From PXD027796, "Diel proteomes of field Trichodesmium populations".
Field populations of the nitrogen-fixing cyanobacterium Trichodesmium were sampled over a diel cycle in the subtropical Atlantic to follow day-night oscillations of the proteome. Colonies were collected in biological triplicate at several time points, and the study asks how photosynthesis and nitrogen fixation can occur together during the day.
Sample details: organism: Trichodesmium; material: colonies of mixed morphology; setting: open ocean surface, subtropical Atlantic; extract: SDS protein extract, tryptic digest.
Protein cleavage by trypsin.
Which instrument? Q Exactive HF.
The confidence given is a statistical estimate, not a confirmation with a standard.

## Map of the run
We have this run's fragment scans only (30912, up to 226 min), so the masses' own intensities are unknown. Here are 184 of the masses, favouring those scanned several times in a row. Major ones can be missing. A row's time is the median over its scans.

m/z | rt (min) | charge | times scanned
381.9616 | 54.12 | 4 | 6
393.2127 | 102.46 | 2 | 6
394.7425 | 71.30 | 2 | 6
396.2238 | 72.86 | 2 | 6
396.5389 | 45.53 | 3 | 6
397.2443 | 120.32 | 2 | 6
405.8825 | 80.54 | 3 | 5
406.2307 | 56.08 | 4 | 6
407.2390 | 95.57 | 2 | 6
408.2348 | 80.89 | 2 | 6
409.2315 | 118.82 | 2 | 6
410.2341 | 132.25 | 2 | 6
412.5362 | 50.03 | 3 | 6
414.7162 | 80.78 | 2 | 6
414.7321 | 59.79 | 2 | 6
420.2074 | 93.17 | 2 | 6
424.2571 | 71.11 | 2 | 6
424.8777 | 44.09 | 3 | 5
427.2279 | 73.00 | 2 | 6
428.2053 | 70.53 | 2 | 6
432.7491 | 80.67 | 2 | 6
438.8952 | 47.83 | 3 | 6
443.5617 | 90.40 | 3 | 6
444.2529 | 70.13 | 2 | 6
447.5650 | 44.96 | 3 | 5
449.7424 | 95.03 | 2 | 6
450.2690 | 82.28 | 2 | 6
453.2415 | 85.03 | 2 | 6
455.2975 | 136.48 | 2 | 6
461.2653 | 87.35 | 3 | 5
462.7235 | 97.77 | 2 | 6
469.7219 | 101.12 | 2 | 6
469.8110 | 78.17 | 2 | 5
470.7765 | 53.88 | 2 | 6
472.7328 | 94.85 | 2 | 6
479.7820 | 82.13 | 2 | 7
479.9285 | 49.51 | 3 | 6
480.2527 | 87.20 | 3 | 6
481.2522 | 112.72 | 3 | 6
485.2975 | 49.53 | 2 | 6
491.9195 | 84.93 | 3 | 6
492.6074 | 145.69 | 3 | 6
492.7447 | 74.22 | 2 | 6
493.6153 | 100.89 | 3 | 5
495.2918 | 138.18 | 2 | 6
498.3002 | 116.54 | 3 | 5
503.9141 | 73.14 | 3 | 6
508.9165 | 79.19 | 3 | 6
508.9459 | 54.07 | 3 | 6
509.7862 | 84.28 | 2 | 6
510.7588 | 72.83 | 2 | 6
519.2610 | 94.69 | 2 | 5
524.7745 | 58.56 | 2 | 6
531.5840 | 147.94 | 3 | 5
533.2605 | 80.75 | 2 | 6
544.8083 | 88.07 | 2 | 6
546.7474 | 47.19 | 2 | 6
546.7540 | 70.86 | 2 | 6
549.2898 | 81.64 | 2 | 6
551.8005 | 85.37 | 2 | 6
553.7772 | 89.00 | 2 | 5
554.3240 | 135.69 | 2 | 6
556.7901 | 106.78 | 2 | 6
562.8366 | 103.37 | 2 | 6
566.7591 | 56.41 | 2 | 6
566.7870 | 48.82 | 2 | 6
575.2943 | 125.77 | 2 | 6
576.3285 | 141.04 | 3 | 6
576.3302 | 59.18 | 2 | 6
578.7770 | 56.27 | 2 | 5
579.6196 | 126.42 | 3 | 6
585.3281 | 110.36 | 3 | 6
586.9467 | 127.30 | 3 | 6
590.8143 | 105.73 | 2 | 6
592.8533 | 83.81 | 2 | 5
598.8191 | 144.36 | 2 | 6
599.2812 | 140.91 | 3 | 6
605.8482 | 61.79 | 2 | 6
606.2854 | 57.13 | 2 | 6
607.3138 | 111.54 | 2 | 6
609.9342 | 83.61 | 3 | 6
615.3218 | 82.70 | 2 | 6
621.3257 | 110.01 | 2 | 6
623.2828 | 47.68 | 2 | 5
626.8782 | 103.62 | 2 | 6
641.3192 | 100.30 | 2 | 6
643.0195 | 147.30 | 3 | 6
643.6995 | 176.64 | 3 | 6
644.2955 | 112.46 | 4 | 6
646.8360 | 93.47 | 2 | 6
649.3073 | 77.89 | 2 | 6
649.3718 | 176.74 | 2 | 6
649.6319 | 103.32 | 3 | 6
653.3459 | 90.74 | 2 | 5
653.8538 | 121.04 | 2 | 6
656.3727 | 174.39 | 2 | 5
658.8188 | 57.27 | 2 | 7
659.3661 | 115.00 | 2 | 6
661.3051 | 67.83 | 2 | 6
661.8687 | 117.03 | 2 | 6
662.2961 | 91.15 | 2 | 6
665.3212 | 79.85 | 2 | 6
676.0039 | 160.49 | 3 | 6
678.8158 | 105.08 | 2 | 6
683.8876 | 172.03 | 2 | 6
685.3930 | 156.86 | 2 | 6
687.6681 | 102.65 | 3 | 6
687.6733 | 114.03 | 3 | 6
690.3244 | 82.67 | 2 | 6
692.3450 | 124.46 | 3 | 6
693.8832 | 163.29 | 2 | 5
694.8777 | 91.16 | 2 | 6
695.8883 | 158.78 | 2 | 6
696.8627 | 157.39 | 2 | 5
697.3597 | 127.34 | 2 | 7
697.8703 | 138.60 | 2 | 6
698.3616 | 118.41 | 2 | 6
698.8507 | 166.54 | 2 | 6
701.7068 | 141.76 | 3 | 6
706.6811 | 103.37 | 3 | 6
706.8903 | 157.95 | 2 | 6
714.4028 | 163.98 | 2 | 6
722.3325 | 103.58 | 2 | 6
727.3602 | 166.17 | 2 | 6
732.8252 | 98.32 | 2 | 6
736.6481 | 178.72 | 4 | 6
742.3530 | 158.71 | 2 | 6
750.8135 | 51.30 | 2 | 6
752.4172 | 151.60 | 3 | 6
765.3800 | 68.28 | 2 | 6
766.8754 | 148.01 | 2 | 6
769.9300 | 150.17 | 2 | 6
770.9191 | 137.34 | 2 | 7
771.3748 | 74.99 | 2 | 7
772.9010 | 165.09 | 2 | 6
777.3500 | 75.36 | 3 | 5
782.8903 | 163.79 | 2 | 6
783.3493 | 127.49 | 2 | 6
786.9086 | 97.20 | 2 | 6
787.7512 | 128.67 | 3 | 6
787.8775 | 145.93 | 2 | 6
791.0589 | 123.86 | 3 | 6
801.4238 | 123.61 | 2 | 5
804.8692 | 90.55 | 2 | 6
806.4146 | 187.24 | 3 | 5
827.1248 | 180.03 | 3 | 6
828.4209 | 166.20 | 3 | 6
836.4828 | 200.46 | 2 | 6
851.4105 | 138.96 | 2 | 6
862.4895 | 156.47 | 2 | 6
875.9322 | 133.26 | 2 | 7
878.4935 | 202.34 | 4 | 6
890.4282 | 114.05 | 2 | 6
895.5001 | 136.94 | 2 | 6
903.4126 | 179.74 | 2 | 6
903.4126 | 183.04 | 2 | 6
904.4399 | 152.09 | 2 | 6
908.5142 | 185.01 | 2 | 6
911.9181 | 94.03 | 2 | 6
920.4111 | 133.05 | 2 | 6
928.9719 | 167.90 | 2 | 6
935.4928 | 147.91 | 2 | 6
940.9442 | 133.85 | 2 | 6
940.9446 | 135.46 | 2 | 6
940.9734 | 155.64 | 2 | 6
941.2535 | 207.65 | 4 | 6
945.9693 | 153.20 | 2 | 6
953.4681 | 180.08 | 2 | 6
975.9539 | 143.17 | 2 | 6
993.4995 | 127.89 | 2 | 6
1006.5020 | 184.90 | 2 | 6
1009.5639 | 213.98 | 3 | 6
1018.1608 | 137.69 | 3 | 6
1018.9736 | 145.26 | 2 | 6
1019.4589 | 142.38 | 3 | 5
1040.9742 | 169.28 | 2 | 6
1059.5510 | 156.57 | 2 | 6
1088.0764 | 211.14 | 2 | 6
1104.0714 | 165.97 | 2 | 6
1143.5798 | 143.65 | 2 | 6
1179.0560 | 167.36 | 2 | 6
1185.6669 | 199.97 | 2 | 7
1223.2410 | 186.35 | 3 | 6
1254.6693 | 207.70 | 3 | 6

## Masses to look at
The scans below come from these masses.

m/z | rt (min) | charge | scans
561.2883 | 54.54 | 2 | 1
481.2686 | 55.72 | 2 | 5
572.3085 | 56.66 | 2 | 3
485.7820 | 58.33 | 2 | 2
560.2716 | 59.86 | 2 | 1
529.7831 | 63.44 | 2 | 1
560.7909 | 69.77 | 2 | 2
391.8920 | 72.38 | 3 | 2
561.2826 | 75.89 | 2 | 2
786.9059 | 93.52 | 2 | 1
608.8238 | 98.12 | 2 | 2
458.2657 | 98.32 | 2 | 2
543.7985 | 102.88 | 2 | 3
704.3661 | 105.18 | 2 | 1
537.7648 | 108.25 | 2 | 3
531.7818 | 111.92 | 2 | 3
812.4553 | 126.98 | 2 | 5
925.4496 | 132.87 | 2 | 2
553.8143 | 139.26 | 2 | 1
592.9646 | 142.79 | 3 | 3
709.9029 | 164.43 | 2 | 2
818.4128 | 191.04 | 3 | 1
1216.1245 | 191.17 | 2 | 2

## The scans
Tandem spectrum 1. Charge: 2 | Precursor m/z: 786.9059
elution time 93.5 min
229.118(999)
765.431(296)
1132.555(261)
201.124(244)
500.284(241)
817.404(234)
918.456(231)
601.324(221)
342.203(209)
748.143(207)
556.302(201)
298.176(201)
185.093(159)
Fragment ions: -
Peptide: not identified

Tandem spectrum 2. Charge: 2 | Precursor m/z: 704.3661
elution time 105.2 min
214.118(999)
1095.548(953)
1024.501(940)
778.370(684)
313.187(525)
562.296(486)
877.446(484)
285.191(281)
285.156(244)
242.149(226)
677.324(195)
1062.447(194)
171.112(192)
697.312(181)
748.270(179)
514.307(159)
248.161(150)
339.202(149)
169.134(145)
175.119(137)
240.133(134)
Fragment ions:
mz,ion
175.119,y(1) +R
562.296,y(5)
677.324,y(6) +N[Deamidated]
778.370,y(7) +T
877.446,y(8) +V
1024.501,y(9) +F
1095.548,y(10) +A
214.118,b(3) +AAA
313.187,b(4) +V
285.191,a(4)
171.112,internal AV
242.149,internal AAV
Peptide: AAAVAFVTN[Deamidated]TASQR
Assignment confidence: probable, 95%
Alternative assignments: -

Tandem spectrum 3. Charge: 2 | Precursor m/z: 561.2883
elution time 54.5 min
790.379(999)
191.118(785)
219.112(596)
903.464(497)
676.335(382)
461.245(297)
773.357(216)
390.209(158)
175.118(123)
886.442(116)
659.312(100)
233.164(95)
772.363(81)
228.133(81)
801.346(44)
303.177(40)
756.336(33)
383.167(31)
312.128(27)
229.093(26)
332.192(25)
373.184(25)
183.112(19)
Fragment ions:
mz,ion
175.118,y(1) +R
303.177,y(2) +Q
390.209,y(3) +S
461.245,y(4) +A
676.335,y(6) +NT
790.379,y(7) +N
903.464,y(8) +I
219.112,b(2) +AF
332.192,b(3) +I
373.184,y(3)-17
659.312,y(6)-17
772.363,y(7)-18
773.357,y(7)-17
886.442,y(8)-17
191.118,a(2)
228.133,internal IN
229.093,internal NN
Peptide: AFINNTASQR
Assignment confidence: secure, 99%
Alternative assignments: -

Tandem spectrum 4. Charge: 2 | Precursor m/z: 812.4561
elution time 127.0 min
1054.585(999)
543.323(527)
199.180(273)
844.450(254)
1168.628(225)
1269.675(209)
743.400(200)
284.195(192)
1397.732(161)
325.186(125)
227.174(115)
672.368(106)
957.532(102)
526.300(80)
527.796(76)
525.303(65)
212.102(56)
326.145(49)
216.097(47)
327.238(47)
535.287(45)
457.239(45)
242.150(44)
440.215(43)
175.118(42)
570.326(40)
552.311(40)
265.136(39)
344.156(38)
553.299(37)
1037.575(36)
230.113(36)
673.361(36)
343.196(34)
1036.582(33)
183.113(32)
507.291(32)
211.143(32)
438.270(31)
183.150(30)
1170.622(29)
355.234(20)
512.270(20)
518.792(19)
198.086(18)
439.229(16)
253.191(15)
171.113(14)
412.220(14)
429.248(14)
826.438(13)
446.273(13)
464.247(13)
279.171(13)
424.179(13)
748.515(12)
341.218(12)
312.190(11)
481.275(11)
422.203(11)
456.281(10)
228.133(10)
Fragment ions:
mz,ion
175.118,y(1) +R
446.273,y(4) +GTI
543.323,y(5) +P
672.368,y(6) +E
743.400,y(7) +A
844.450,y(8) +T
957.532,y(9) +L
1054.585,y(10) +P
527.796,y(10)(2+)
1168.628,y(11) +N
1269.675,y(12) +T
1397.732,y(14) +GA
227.174,b(2) +II
284.195,b(3) +G
355.234,b(4) +A
456.281,b(5) +T
570.326,b(6) +N
429.248,y(4)-17
526.300,y(5)-17
826.438,y(8)-18
1036.582,y(10)-18
518.792,y(10)-18(2+)
438.270,b(5)-18
552.311,b(6)-18
553.299,b(6)-17
199.180,a(2)
327.238,a(4)
171.113,internal IG
183.150,internal PL-28
198.086,internal TN-18
211.143,internal PL
212.102,internal NP
216.097,internal TN
230.113,internal GAT
242.150,internal IGA
312.190,internal PLT
325.186,internal NPL
343.196,internal IGAT
344.156,internal GATN
512.270,internal PLTAE
Peptide: IIGATNPLTAEPGTIR
Assignment confidence: secure, 99%
Alternative assignments: -

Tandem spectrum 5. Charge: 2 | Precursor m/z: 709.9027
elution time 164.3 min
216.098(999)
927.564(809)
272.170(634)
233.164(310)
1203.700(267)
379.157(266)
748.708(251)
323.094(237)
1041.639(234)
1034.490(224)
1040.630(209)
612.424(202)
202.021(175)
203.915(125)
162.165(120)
Fragment ions:
mz,ion
272.170,y(2) +PR
927.564,y(8)
1040.630,y(9) +L
1203.700,y(10) +Y
216.098,b(2) +TN
379.157,b(3) +Y
1041.639,y(9) isotope
Peptide: TNYLTQSLLLPR
Assignment confidence: probable, 90%
Alternative assignments: -

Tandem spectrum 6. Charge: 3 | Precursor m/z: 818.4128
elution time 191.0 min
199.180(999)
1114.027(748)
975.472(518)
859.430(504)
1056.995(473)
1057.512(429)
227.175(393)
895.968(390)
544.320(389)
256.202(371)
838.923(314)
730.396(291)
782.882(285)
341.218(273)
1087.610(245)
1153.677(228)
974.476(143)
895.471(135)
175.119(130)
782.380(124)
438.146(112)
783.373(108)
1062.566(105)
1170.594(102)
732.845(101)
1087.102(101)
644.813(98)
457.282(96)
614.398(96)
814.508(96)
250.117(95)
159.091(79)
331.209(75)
Fragment ions:
mz,ion
175.119,y(1) +R
544.320,y(6)
730.396,y(7) +W
859.430,y(8) +E
838.923,y(17)(2+)
895.471,y(18)(2+) +L
975.472,y(19)(2+) +C[Carbamidomethyl]
1056.995,y(20)(2+) +Y
1114.027,y(21)(2+) +N
1170.594,y(22)(2+) +I
227.175,b(2) +LI
341.218,b(3) +N
199.180,a(2)
438.146,internal NYC[Carbamidomethyl]
159.091,W immonium
Peptide: LINYC[Carbamidomethyl]LVVGGTGPLDEWGIAGAR plus a sodium ion in place of a proton (+21.982 Da), site not determined
Assignment confidence: uncertain, 40%
Alternative assignments: -

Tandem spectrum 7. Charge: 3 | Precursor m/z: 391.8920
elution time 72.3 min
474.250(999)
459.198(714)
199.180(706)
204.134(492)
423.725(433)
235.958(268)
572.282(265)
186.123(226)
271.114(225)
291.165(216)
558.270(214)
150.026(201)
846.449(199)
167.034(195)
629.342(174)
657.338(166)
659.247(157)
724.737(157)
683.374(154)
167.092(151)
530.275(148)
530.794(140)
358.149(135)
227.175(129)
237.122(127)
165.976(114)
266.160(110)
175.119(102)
Fragment ions:
mz,ion
204.134,y(2) +GK
291.165,y(3) +S
846.449,y(7)
423.725,y(7)(2+)
474.250,y(8)(2+) +T
530.794,y(9)(2+) +L
227.175,b(2) +IL
186.123,y(2)-18
199.180,a(2)
358.149,internal YH[Carbamidomethyl]
459.198,internal TYH[Carbamidomethyl]
558.270,internal TYH[Carbamidomethyl]V
572.282,internal LTYH[Carbamidomethyl]
Peptide: ILTYH[Carbamidomethyl]VVSGK
Assignment confidence: favoured, 70%
Alternative assignments: -

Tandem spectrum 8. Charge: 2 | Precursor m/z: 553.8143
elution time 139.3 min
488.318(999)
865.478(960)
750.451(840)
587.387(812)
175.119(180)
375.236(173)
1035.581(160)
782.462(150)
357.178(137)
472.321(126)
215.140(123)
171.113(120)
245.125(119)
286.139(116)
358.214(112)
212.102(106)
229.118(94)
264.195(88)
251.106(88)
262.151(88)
Fragment ions:
mz,ion
175.119,y(1) +R
262.151,y(2) +S
375.236,y(3) +L
488.318,y(4) +I
587.387,y(5) +V
750.451,y(6) +Y
865.478,y(7) +D
1035.581,y(9) +GL
357.178,b(4)
245.125,y(2)-17
171.113,internal GL
229.118,internal LD
286.139,internal GLD
Peptide: AGLDYVILSR
Assignment confidence: secure, 99%
Alternative assignments: -

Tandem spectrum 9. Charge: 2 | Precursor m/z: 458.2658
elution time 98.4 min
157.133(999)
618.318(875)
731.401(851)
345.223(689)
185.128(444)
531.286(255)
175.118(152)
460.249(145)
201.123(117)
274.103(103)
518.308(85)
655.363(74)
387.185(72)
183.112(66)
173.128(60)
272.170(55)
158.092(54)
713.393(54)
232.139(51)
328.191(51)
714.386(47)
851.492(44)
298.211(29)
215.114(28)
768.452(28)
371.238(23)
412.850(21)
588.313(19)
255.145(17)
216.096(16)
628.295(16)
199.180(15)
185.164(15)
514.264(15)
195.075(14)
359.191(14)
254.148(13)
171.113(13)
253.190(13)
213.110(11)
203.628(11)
Fragment ions:
mz,ion
175.118,y(1) +R
232.139,y(2) +G
345.223,y(3) +L
460.249,y(4) +D
531.286,y(5) +A
618.318,y(6) +S
731.401,y(7) +L
185.128,b(2) +AI
298.211,b(3) +L
158.092,y(1)-17
215.114,y(2)-17
514.264,y(5)-17
713.393,y(7)-18
157.133,a(2)
171.113,internal LG
173.128,internal LS-28
183.112,internal LS-18
201.123,internal LS
274.103,internal SAD
387.185,internal LSAD
Peptide: AILSADLGR
Assignment confidence: secure, 99%
Alternative assignments: -
Likely also present: LNTQM[Oxidation]IHFVPR [z=3] - y(2) 272.170, y(3) 371.238, y(4) 518.308, y(5) 655.363, y(6) 768.452

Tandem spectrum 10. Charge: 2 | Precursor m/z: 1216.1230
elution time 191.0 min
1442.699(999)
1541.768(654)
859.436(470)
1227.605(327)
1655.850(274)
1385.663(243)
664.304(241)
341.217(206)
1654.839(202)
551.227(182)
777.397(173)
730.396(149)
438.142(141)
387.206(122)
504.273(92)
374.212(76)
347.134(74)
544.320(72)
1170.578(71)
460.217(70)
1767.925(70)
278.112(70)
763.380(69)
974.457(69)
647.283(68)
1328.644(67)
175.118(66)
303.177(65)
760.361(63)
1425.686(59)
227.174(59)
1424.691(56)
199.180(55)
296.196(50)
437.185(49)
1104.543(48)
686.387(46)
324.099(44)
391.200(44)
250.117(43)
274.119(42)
Fragment ions:
mz,ion
175.118,y(1) +R
303.177,y(3) +GA
374.212,y(4) +A
544.320,y(6) +GI
730.396,y(7) +W
859.436,y(8) +E
974.457,y(9) +D
1654.839,y(17)
1767.925,y(18) +L
227.174,b(2) +LI
341.217,b(3) +N
504.273,b(4) +Y
664.304,b(5) +C[Carbamidomethyl]
777.397,b(6) +L
647.283,b(5)-17
760.361,b(6)-17
199.180,a(2)
437.185,internal YC[Carbamidomethyl]L
438.142,internal NYC[Carbamidomethyl]
551.227,internal INYC[Carbamidomethyl]
1655.850,y(17) isotope
Peptide: LINYC[Carbamidomethyl]LVVGGTGPLDEWGIAGAR
Assignment confidence: secure, 99%
Alternative assignments: -

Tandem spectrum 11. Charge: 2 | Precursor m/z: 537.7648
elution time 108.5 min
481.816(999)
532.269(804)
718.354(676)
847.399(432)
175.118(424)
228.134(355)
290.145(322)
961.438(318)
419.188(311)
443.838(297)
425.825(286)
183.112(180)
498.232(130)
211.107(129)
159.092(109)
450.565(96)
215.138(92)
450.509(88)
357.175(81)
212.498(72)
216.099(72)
Fragment ions:
mz,ion
175.118,y(1) +R
290.145,y(2) +D
419.188,y(3) +E
532.269,y(4) +L
718.354,y(5) +W
847.399,y(6) +E
961.438,y(7) +N
228.134,b(2) +LN
357.175,b(3) +E
211.107,b(2)-17
159.092,W immonium
Peptide: LNEWLEDR
Assignment confidence: secure, 99%
Alternative assignments: -

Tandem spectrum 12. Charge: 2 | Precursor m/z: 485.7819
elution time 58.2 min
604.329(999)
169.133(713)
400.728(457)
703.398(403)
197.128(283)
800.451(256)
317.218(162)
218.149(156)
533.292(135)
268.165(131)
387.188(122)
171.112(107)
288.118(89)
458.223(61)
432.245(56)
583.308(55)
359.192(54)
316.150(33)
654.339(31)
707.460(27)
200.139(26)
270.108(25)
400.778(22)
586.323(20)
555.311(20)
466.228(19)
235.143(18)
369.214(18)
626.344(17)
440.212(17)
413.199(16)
Fragment ions:
mz,ion
218.149,y(2) +AK
317.218,y(3) +V
432.245,y(4) +D
533.292,y(5) +T
604.329,y(6) +A
703.398,y(7) +V
800.451,y(8) +P
400.728,y(8)(2+)
171.112,b(2) +AV
268.165,b(3) +P
654.339,b(7)
200.139,y(2)-18
586.323,y(6)-18
169.133,internal VP-28
197.128,internal VP
270.108,internal ATD-18
288.118,internal ATD
316.150,internal TDV
369.214,internal PVAT
387.188,internal VATD
583.308,internal PVATDV
Peptide: AVPVATDVAK
Assignment confidence: secure, 99%
Alternative assignments: -

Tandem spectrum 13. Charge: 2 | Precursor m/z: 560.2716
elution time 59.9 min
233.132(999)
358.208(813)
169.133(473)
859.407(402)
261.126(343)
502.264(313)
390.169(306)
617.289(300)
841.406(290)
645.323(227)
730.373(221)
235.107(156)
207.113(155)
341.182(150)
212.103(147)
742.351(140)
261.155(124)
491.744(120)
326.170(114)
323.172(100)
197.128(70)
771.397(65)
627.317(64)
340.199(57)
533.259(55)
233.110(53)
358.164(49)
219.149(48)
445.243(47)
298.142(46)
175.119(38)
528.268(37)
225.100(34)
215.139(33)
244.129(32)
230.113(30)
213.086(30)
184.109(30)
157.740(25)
Fragment ions:
mz,ion
261.155,y(2) +NK
358.208,y(3) +P
445.243,y(4) +S
502.264,y(5) +G
617.289,y(6) +D
730.373,y(7) +I
859.407,y(8) +E
261.126,b(2) +M[Oxidation]I
390.169,b(3) +E
244.129,y(2)-17
340.199,y(3)-18
341.182,y(3)-17
841.406,y(8)-18
197.128,b(2)-64
326.170,b(3)-64
233.132,a(2)
528.268,p-64(2+)
184.109,internal PN-28
212.103,internal PN
Peptide: M[Oxidation]IEIDGSPNK
Assignment confidence: secure, 99%
Alternative assignments: -

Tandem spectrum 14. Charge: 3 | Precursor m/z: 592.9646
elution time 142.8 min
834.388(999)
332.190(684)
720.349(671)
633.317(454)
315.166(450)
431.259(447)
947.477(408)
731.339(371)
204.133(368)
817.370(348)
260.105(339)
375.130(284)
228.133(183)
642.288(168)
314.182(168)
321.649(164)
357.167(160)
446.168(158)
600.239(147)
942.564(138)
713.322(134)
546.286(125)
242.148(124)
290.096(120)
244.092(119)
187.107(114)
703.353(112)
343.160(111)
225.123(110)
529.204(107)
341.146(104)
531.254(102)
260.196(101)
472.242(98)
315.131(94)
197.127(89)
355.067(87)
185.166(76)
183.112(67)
Fragment ions:
mz,ion
204.133,y(2) +GK
332.190,y(3) +Q
431.259,y(4) +V
546.286,y(5) +D
633.317,y(6) +S
720.349,y(7) +S
834.388,y(8) +N
947.477,y(9) +I
260.105,b(2) +MQ
375.130,b(3) +D
446.168,b(4) +A
731.339,b(7) +ITA
187.107,y(2)-17
314.182,y(3)-18
315.166,y(3)-17
817.370,y(8)-17
642.288,b(6)-18
713.322,b(7)-18
228.133,internal IN
244.092,internal QD
290.096,internal SSD
315.131,internal QDA
343.160,internal DVQ
Peptide: MQDAITAVINSSDVQGK
Assignment confidence: secure, 99%
Alternative assignments: -

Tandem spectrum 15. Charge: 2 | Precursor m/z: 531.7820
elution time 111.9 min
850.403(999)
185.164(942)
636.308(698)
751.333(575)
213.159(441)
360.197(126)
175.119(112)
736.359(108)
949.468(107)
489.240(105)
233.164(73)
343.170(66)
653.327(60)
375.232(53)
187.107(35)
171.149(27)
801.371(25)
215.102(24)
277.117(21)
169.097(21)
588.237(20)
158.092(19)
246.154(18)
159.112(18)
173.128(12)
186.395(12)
Fragment ions:
mz,ion
175.119,y(1) +R
246.154,y(2) +A
360.197,y(3) +N
489.240,y(4) +E
636.308,y(5) +F
751.333,y(6) +D
850.403,y(7) +V
949.468,y(8) +V
213.159,b(2) +LV
158.092,y(1)-17
343.170,y(3)-17
185.164,a(2)
187.107,internal VD-28
215.102,internal VD
277.117,internal FE
Peptide: LVVDFENAR
Assignment confidence: secure, 99%
Alternative assignments: -

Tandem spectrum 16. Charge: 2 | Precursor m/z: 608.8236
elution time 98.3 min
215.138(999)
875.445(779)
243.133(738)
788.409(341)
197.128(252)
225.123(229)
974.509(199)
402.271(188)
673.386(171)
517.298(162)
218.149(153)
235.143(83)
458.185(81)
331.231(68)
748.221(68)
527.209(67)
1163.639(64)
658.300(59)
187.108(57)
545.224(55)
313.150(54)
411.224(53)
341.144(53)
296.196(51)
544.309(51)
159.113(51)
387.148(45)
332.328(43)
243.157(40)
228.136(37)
Fragment ions:
mz,ion
218.149,y(2) +AK
331.231,y(3) +I
402.271,y(4) +A
517.298,y(5) +D
673.386,y(7) +GV
788.409,y(8) +N[Deamidated]
875.445,y(9) +S
974.509,y(10) +V
544.309,y(11)(2+) +L
243.133,b(2) +EL
225.123,b(2)-18
411.224,b(4)-18
215.138,a(2)
159.113,internal VS-28
187.108,internal VS
387.148,internal N[Deamidated]GVD
Peptide: ELVSN[Deamidated]GVDAIAK
Assignment confidence: secure, 99%
Alternative assignments: -

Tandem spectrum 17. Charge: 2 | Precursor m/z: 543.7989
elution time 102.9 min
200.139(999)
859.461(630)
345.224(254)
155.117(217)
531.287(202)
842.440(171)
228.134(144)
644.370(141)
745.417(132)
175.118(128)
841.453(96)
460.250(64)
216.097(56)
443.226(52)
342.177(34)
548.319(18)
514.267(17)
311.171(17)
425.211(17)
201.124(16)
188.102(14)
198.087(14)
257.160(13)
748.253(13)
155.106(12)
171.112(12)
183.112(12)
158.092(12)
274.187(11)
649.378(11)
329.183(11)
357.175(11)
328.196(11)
Fragment ions:
mz,ion
175.118,y(1) +R
274.187,y(2) +V
345.224,y(3) +A
460.250,y(4) +D
531.287,y(5) +A
644.370,y(6) +L
745.417,y(7) +T
859.461,y(8) +N
228.134,b(2) +[Carbamidomethyl]-GI
342.177,b(3) +N
443.226,b(4) +T
158.092,y(1)-17
257.160,y(2)-17
328.196,y(3)-17
841.453,y(8)-18
842.440,y(8)-17
425.211,b(4)-18
200.139,a(2)
171.112,internal AV
188.102,internal NT-28
198.087,internal NT-18
216.097,internal NT
311.171,internal INT-18
329.183,internal INT
357.175,internal ADAV
Peptide: [Carbamidomethyl]-GINTLADAVR
Assignment confidence: favoured, 70%
Alternative assignments: -

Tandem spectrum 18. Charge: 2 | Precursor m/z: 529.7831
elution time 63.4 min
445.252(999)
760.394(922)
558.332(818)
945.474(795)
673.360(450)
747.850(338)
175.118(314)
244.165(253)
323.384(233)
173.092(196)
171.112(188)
Fragment ions:
mz,ion
175.118,y(1) +R
445.252,y(4) +GVN
558.332,y(5) +L
673.360,y(6) +D
760.394,y(7) +S
945.474,y(9) +GQ
171.112,b(2) +LG
Peptide: LGQSDLGVNR
Assignment confidence: secure, 99%
Alternative assignments: -

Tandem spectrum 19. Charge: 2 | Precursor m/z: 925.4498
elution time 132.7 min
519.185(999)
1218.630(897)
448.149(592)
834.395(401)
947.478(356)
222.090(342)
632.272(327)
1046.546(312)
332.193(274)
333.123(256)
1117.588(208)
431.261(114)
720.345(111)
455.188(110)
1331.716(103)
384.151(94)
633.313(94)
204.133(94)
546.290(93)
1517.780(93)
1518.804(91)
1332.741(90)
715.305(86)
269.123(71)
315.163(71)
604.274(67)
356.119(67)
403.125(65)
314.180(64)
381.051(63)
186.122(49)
Against scan 14, this peptide measures about 73.01 Da heavier. Shared peaks include that scan's y(2), y(3), y(4), y(5), y(6), y(7), y(8) and y(9). Shifted by that mass: that scan's b(2) to 333.123, b(3) to 448.149, b(4) to 519.185.
Fragment ions:
mz,ion
204.133,y(2) +GK
332.193,y(3) +Q
431.261,y(4) +V
546.290,y(5) +D
633.313,y(6) +S
720.345,y(7) +S
834.395,y(8) +N
947.478,y(9) +I
1046.546,y(10) +V
1117.588,y(11) +A
1218.630,y(12) +T
1331.716,y(13) +I
1517.780,y(15) +DA
333.123,b(2) +[Carbamidomethyl]-M[Oxidation]Q
448.149,b(3) +D
519.185,b(4) +A
632.272,b(5) +I
186.122,y(2)-18
314.180,y(3)-18
315.163,y(3)-17
269.123,b(2)-64
384.151,b(3)-64
455.188,b(4)-64
715.305,b(6)-18
604.274,a(5)
Peptide: [Carbamidomethyl]-M[Oxidation]QDAITAVINSSDVQGK
Assignment confidence: favoured, 75%
Alternative assignments: -

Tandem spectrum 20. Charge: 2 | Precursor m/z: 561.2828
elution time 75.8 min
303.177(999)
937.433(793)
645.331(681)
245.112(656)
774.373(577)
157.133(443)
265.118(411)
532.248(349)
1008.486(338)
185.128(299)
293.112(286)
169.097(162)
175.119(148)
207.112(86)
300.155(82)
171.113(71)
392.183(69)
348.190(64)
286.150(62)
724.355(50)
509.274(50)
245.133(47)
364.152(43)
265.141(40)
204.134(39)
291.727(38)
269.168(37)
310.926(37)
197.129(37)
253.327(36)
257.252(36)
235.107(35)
Fragment ions:
mz,ion
175.119,y(1) +R
303.177,y(2) +Q
532.248,y(4) +NN[Deamidated]
645.331,y(5) +I
774.373,y(6) +E
937.433,y(7) +Y
185.128,b(2) +LA
348.190,b(3) +Y
286.150,y(2)-17
157.133,a(2)
207.112,internal AY-28
235.107,internal AY
265.118,internal YE-28
293.112,internal YE
364.152,internal AYE
Peptide: LAYEINN[Deamidated]QR
Assignment confidence: probable, 95%
Alternative assignments: -

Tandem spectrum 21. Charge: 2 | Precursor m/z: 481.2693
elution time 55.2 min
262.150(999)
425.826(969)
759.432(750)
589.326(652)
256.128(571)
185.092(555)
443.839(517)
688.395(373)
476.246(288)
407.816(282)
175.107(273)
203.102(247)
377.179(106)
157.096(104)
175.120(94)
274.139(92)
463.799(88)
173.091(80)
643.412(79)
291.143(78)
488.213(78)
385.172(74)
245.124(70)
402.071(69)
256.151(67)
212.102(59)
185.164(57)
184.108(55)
Fragment ions: -
Peptide: unassigned

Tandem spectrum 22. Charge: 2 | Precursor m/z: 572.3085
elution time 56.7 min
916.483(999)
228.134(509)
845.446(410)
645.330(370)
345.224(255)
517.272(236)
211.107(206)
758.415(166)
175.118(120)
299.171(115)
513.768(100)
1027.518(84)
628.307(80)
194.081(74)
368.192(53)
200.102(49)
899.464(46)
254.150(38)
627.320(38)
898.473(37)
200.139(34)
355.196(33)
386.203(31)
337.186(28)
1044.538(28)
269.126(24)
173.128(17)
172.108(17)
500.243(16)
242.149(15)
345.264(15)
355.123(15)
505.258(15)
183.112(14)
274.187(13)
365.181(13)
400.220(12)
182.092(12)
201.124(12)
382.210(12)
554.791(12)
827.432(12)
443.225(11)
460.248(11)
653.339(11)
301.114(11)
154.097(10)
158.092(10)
Fragment ions:
mz,ion
175.118,y(1) +R
274.187,y(2) +V
345.224,y(3) +A
460.248,y(4) +D
517.272,y(5) +G
645.330,y(6) +Q
758.415,y(7) +I
845.446,y(8) +S
916.483,y(9) +A
1044.538,y(10) +Q
228.134,b(2) +VQ
299.171,b(3) +A
386.203,b(4) +S
158.092,y(1)-17
443.225,y(4)-17
500.243,y(5)-17
627.320,y(6)-18
628.307,y(6)-17
827.432,y(8)-18
898.473,y(9)-18
899.464,y(9)-17
1027.518,y(10)-17
513.768,y(10)-18(2+)
211.107,b(2)-17
368.192,b(4)-18
200.139,a(2)
172.108,internal QA-28
173.128,internal SI-28
183.112,internal SI-18
200.102,internal QA
201.124,internal SI
242.149,internal IQ
301.114,internal QGD
400.220,internal QASI
Peptide: VQASIQGDAVR
Assignment confidence: secure, 99%
Alternative assignments: -

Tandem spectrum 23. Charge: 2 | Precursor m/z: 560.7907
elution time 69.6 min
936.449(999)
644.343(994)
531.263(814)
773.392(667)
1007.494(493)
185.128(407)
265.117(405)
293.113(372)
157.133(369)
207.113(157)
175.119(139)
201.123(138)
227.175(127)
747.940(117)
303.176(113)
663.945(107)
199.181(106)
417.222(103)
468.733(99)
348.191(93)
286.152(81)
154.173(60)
Relative to scan 20, this peptide measures about 0.98 Da lighter. Recurring here: that scan's b(2), b(3), y(1) and y(2). Moved by the same mass: that scan's y(4) to 531.263, y(5) to 644.343, y(6) to 773.392, y(7) to 936.449.
Fragment ions:
mz,ion
175.119,y(1) +R
303.176,y(2) +Q
417.222,y(3) +N
531.263,y(4) +N
644.343,y(5) +I
773.392,y(6) +E
936.449,y(7) +Y
468.733,y(7)(2+)
1007.494,y(8) +A
185.128,b(2) +LA
348.191,b(3) +Y
286.152,y(2)-17
157.133,a(2)
265.117,internal YE-28
293.113,internal YE
Peptide: LAYEINNQR
Assignment confidence: secure, 99%
Alternative assignments: -

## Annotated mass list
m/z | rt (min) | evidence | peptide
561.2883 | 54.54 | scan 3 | AFINNTASQR
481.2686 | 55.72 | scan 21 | no label
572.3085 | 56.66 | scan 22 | VQASIQGDAVR
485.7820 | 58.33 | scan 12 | AVPVATDVAK
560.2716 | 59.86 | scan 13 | M[Oxidation]IEIDGSPNK
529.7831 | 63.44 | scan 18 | LGQSDLGVNR
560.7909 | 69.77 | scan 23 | LAYEINNQR
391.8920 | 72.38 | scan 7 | ILTYH[Carbamidomethyl]VVSGK (uncertain)
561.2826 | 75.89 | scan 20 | LAYEINN[Deamidated]QR
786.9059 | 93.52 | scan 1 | no label
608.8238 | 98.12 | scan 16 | ELVSN[Deamidated]GVDAIAK
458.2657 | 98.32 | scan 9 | AILSADLGR
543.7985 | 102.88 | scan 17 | [Carbamidomethyl]-GINTLADAVR (uncertain)
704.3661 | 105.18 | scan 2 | AAAVAFVTN[Deamidated]TASQR
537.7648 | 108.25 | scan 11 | LNEWLEDR
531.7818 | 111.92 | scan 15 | LVVDFENAR
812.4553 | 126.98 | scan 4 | IIGATNPLTAEPGTIR
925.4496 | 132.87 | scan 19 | [Carbamidomethyl]-M[Oxidation]QDAITAVINSSDVQGK (uncertain)
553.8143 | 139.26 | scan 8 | AGLDYVILSR
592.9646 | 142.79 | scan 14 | MQDAITAVINSSDVQGK
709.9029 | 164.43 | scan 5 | TNYLTQSLLLPR
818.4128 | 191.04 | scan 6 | LINYC[Carbamidomethyl]LVVGGTGPLDEWGIAGAR and a sodium ion in place of a proton (+21.982 Da), position not fixed by the fragments (only a guess)
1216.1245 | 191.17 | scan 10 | LINYC[Carbamidomethyl]LVVGGTGPLDEWGIAGAR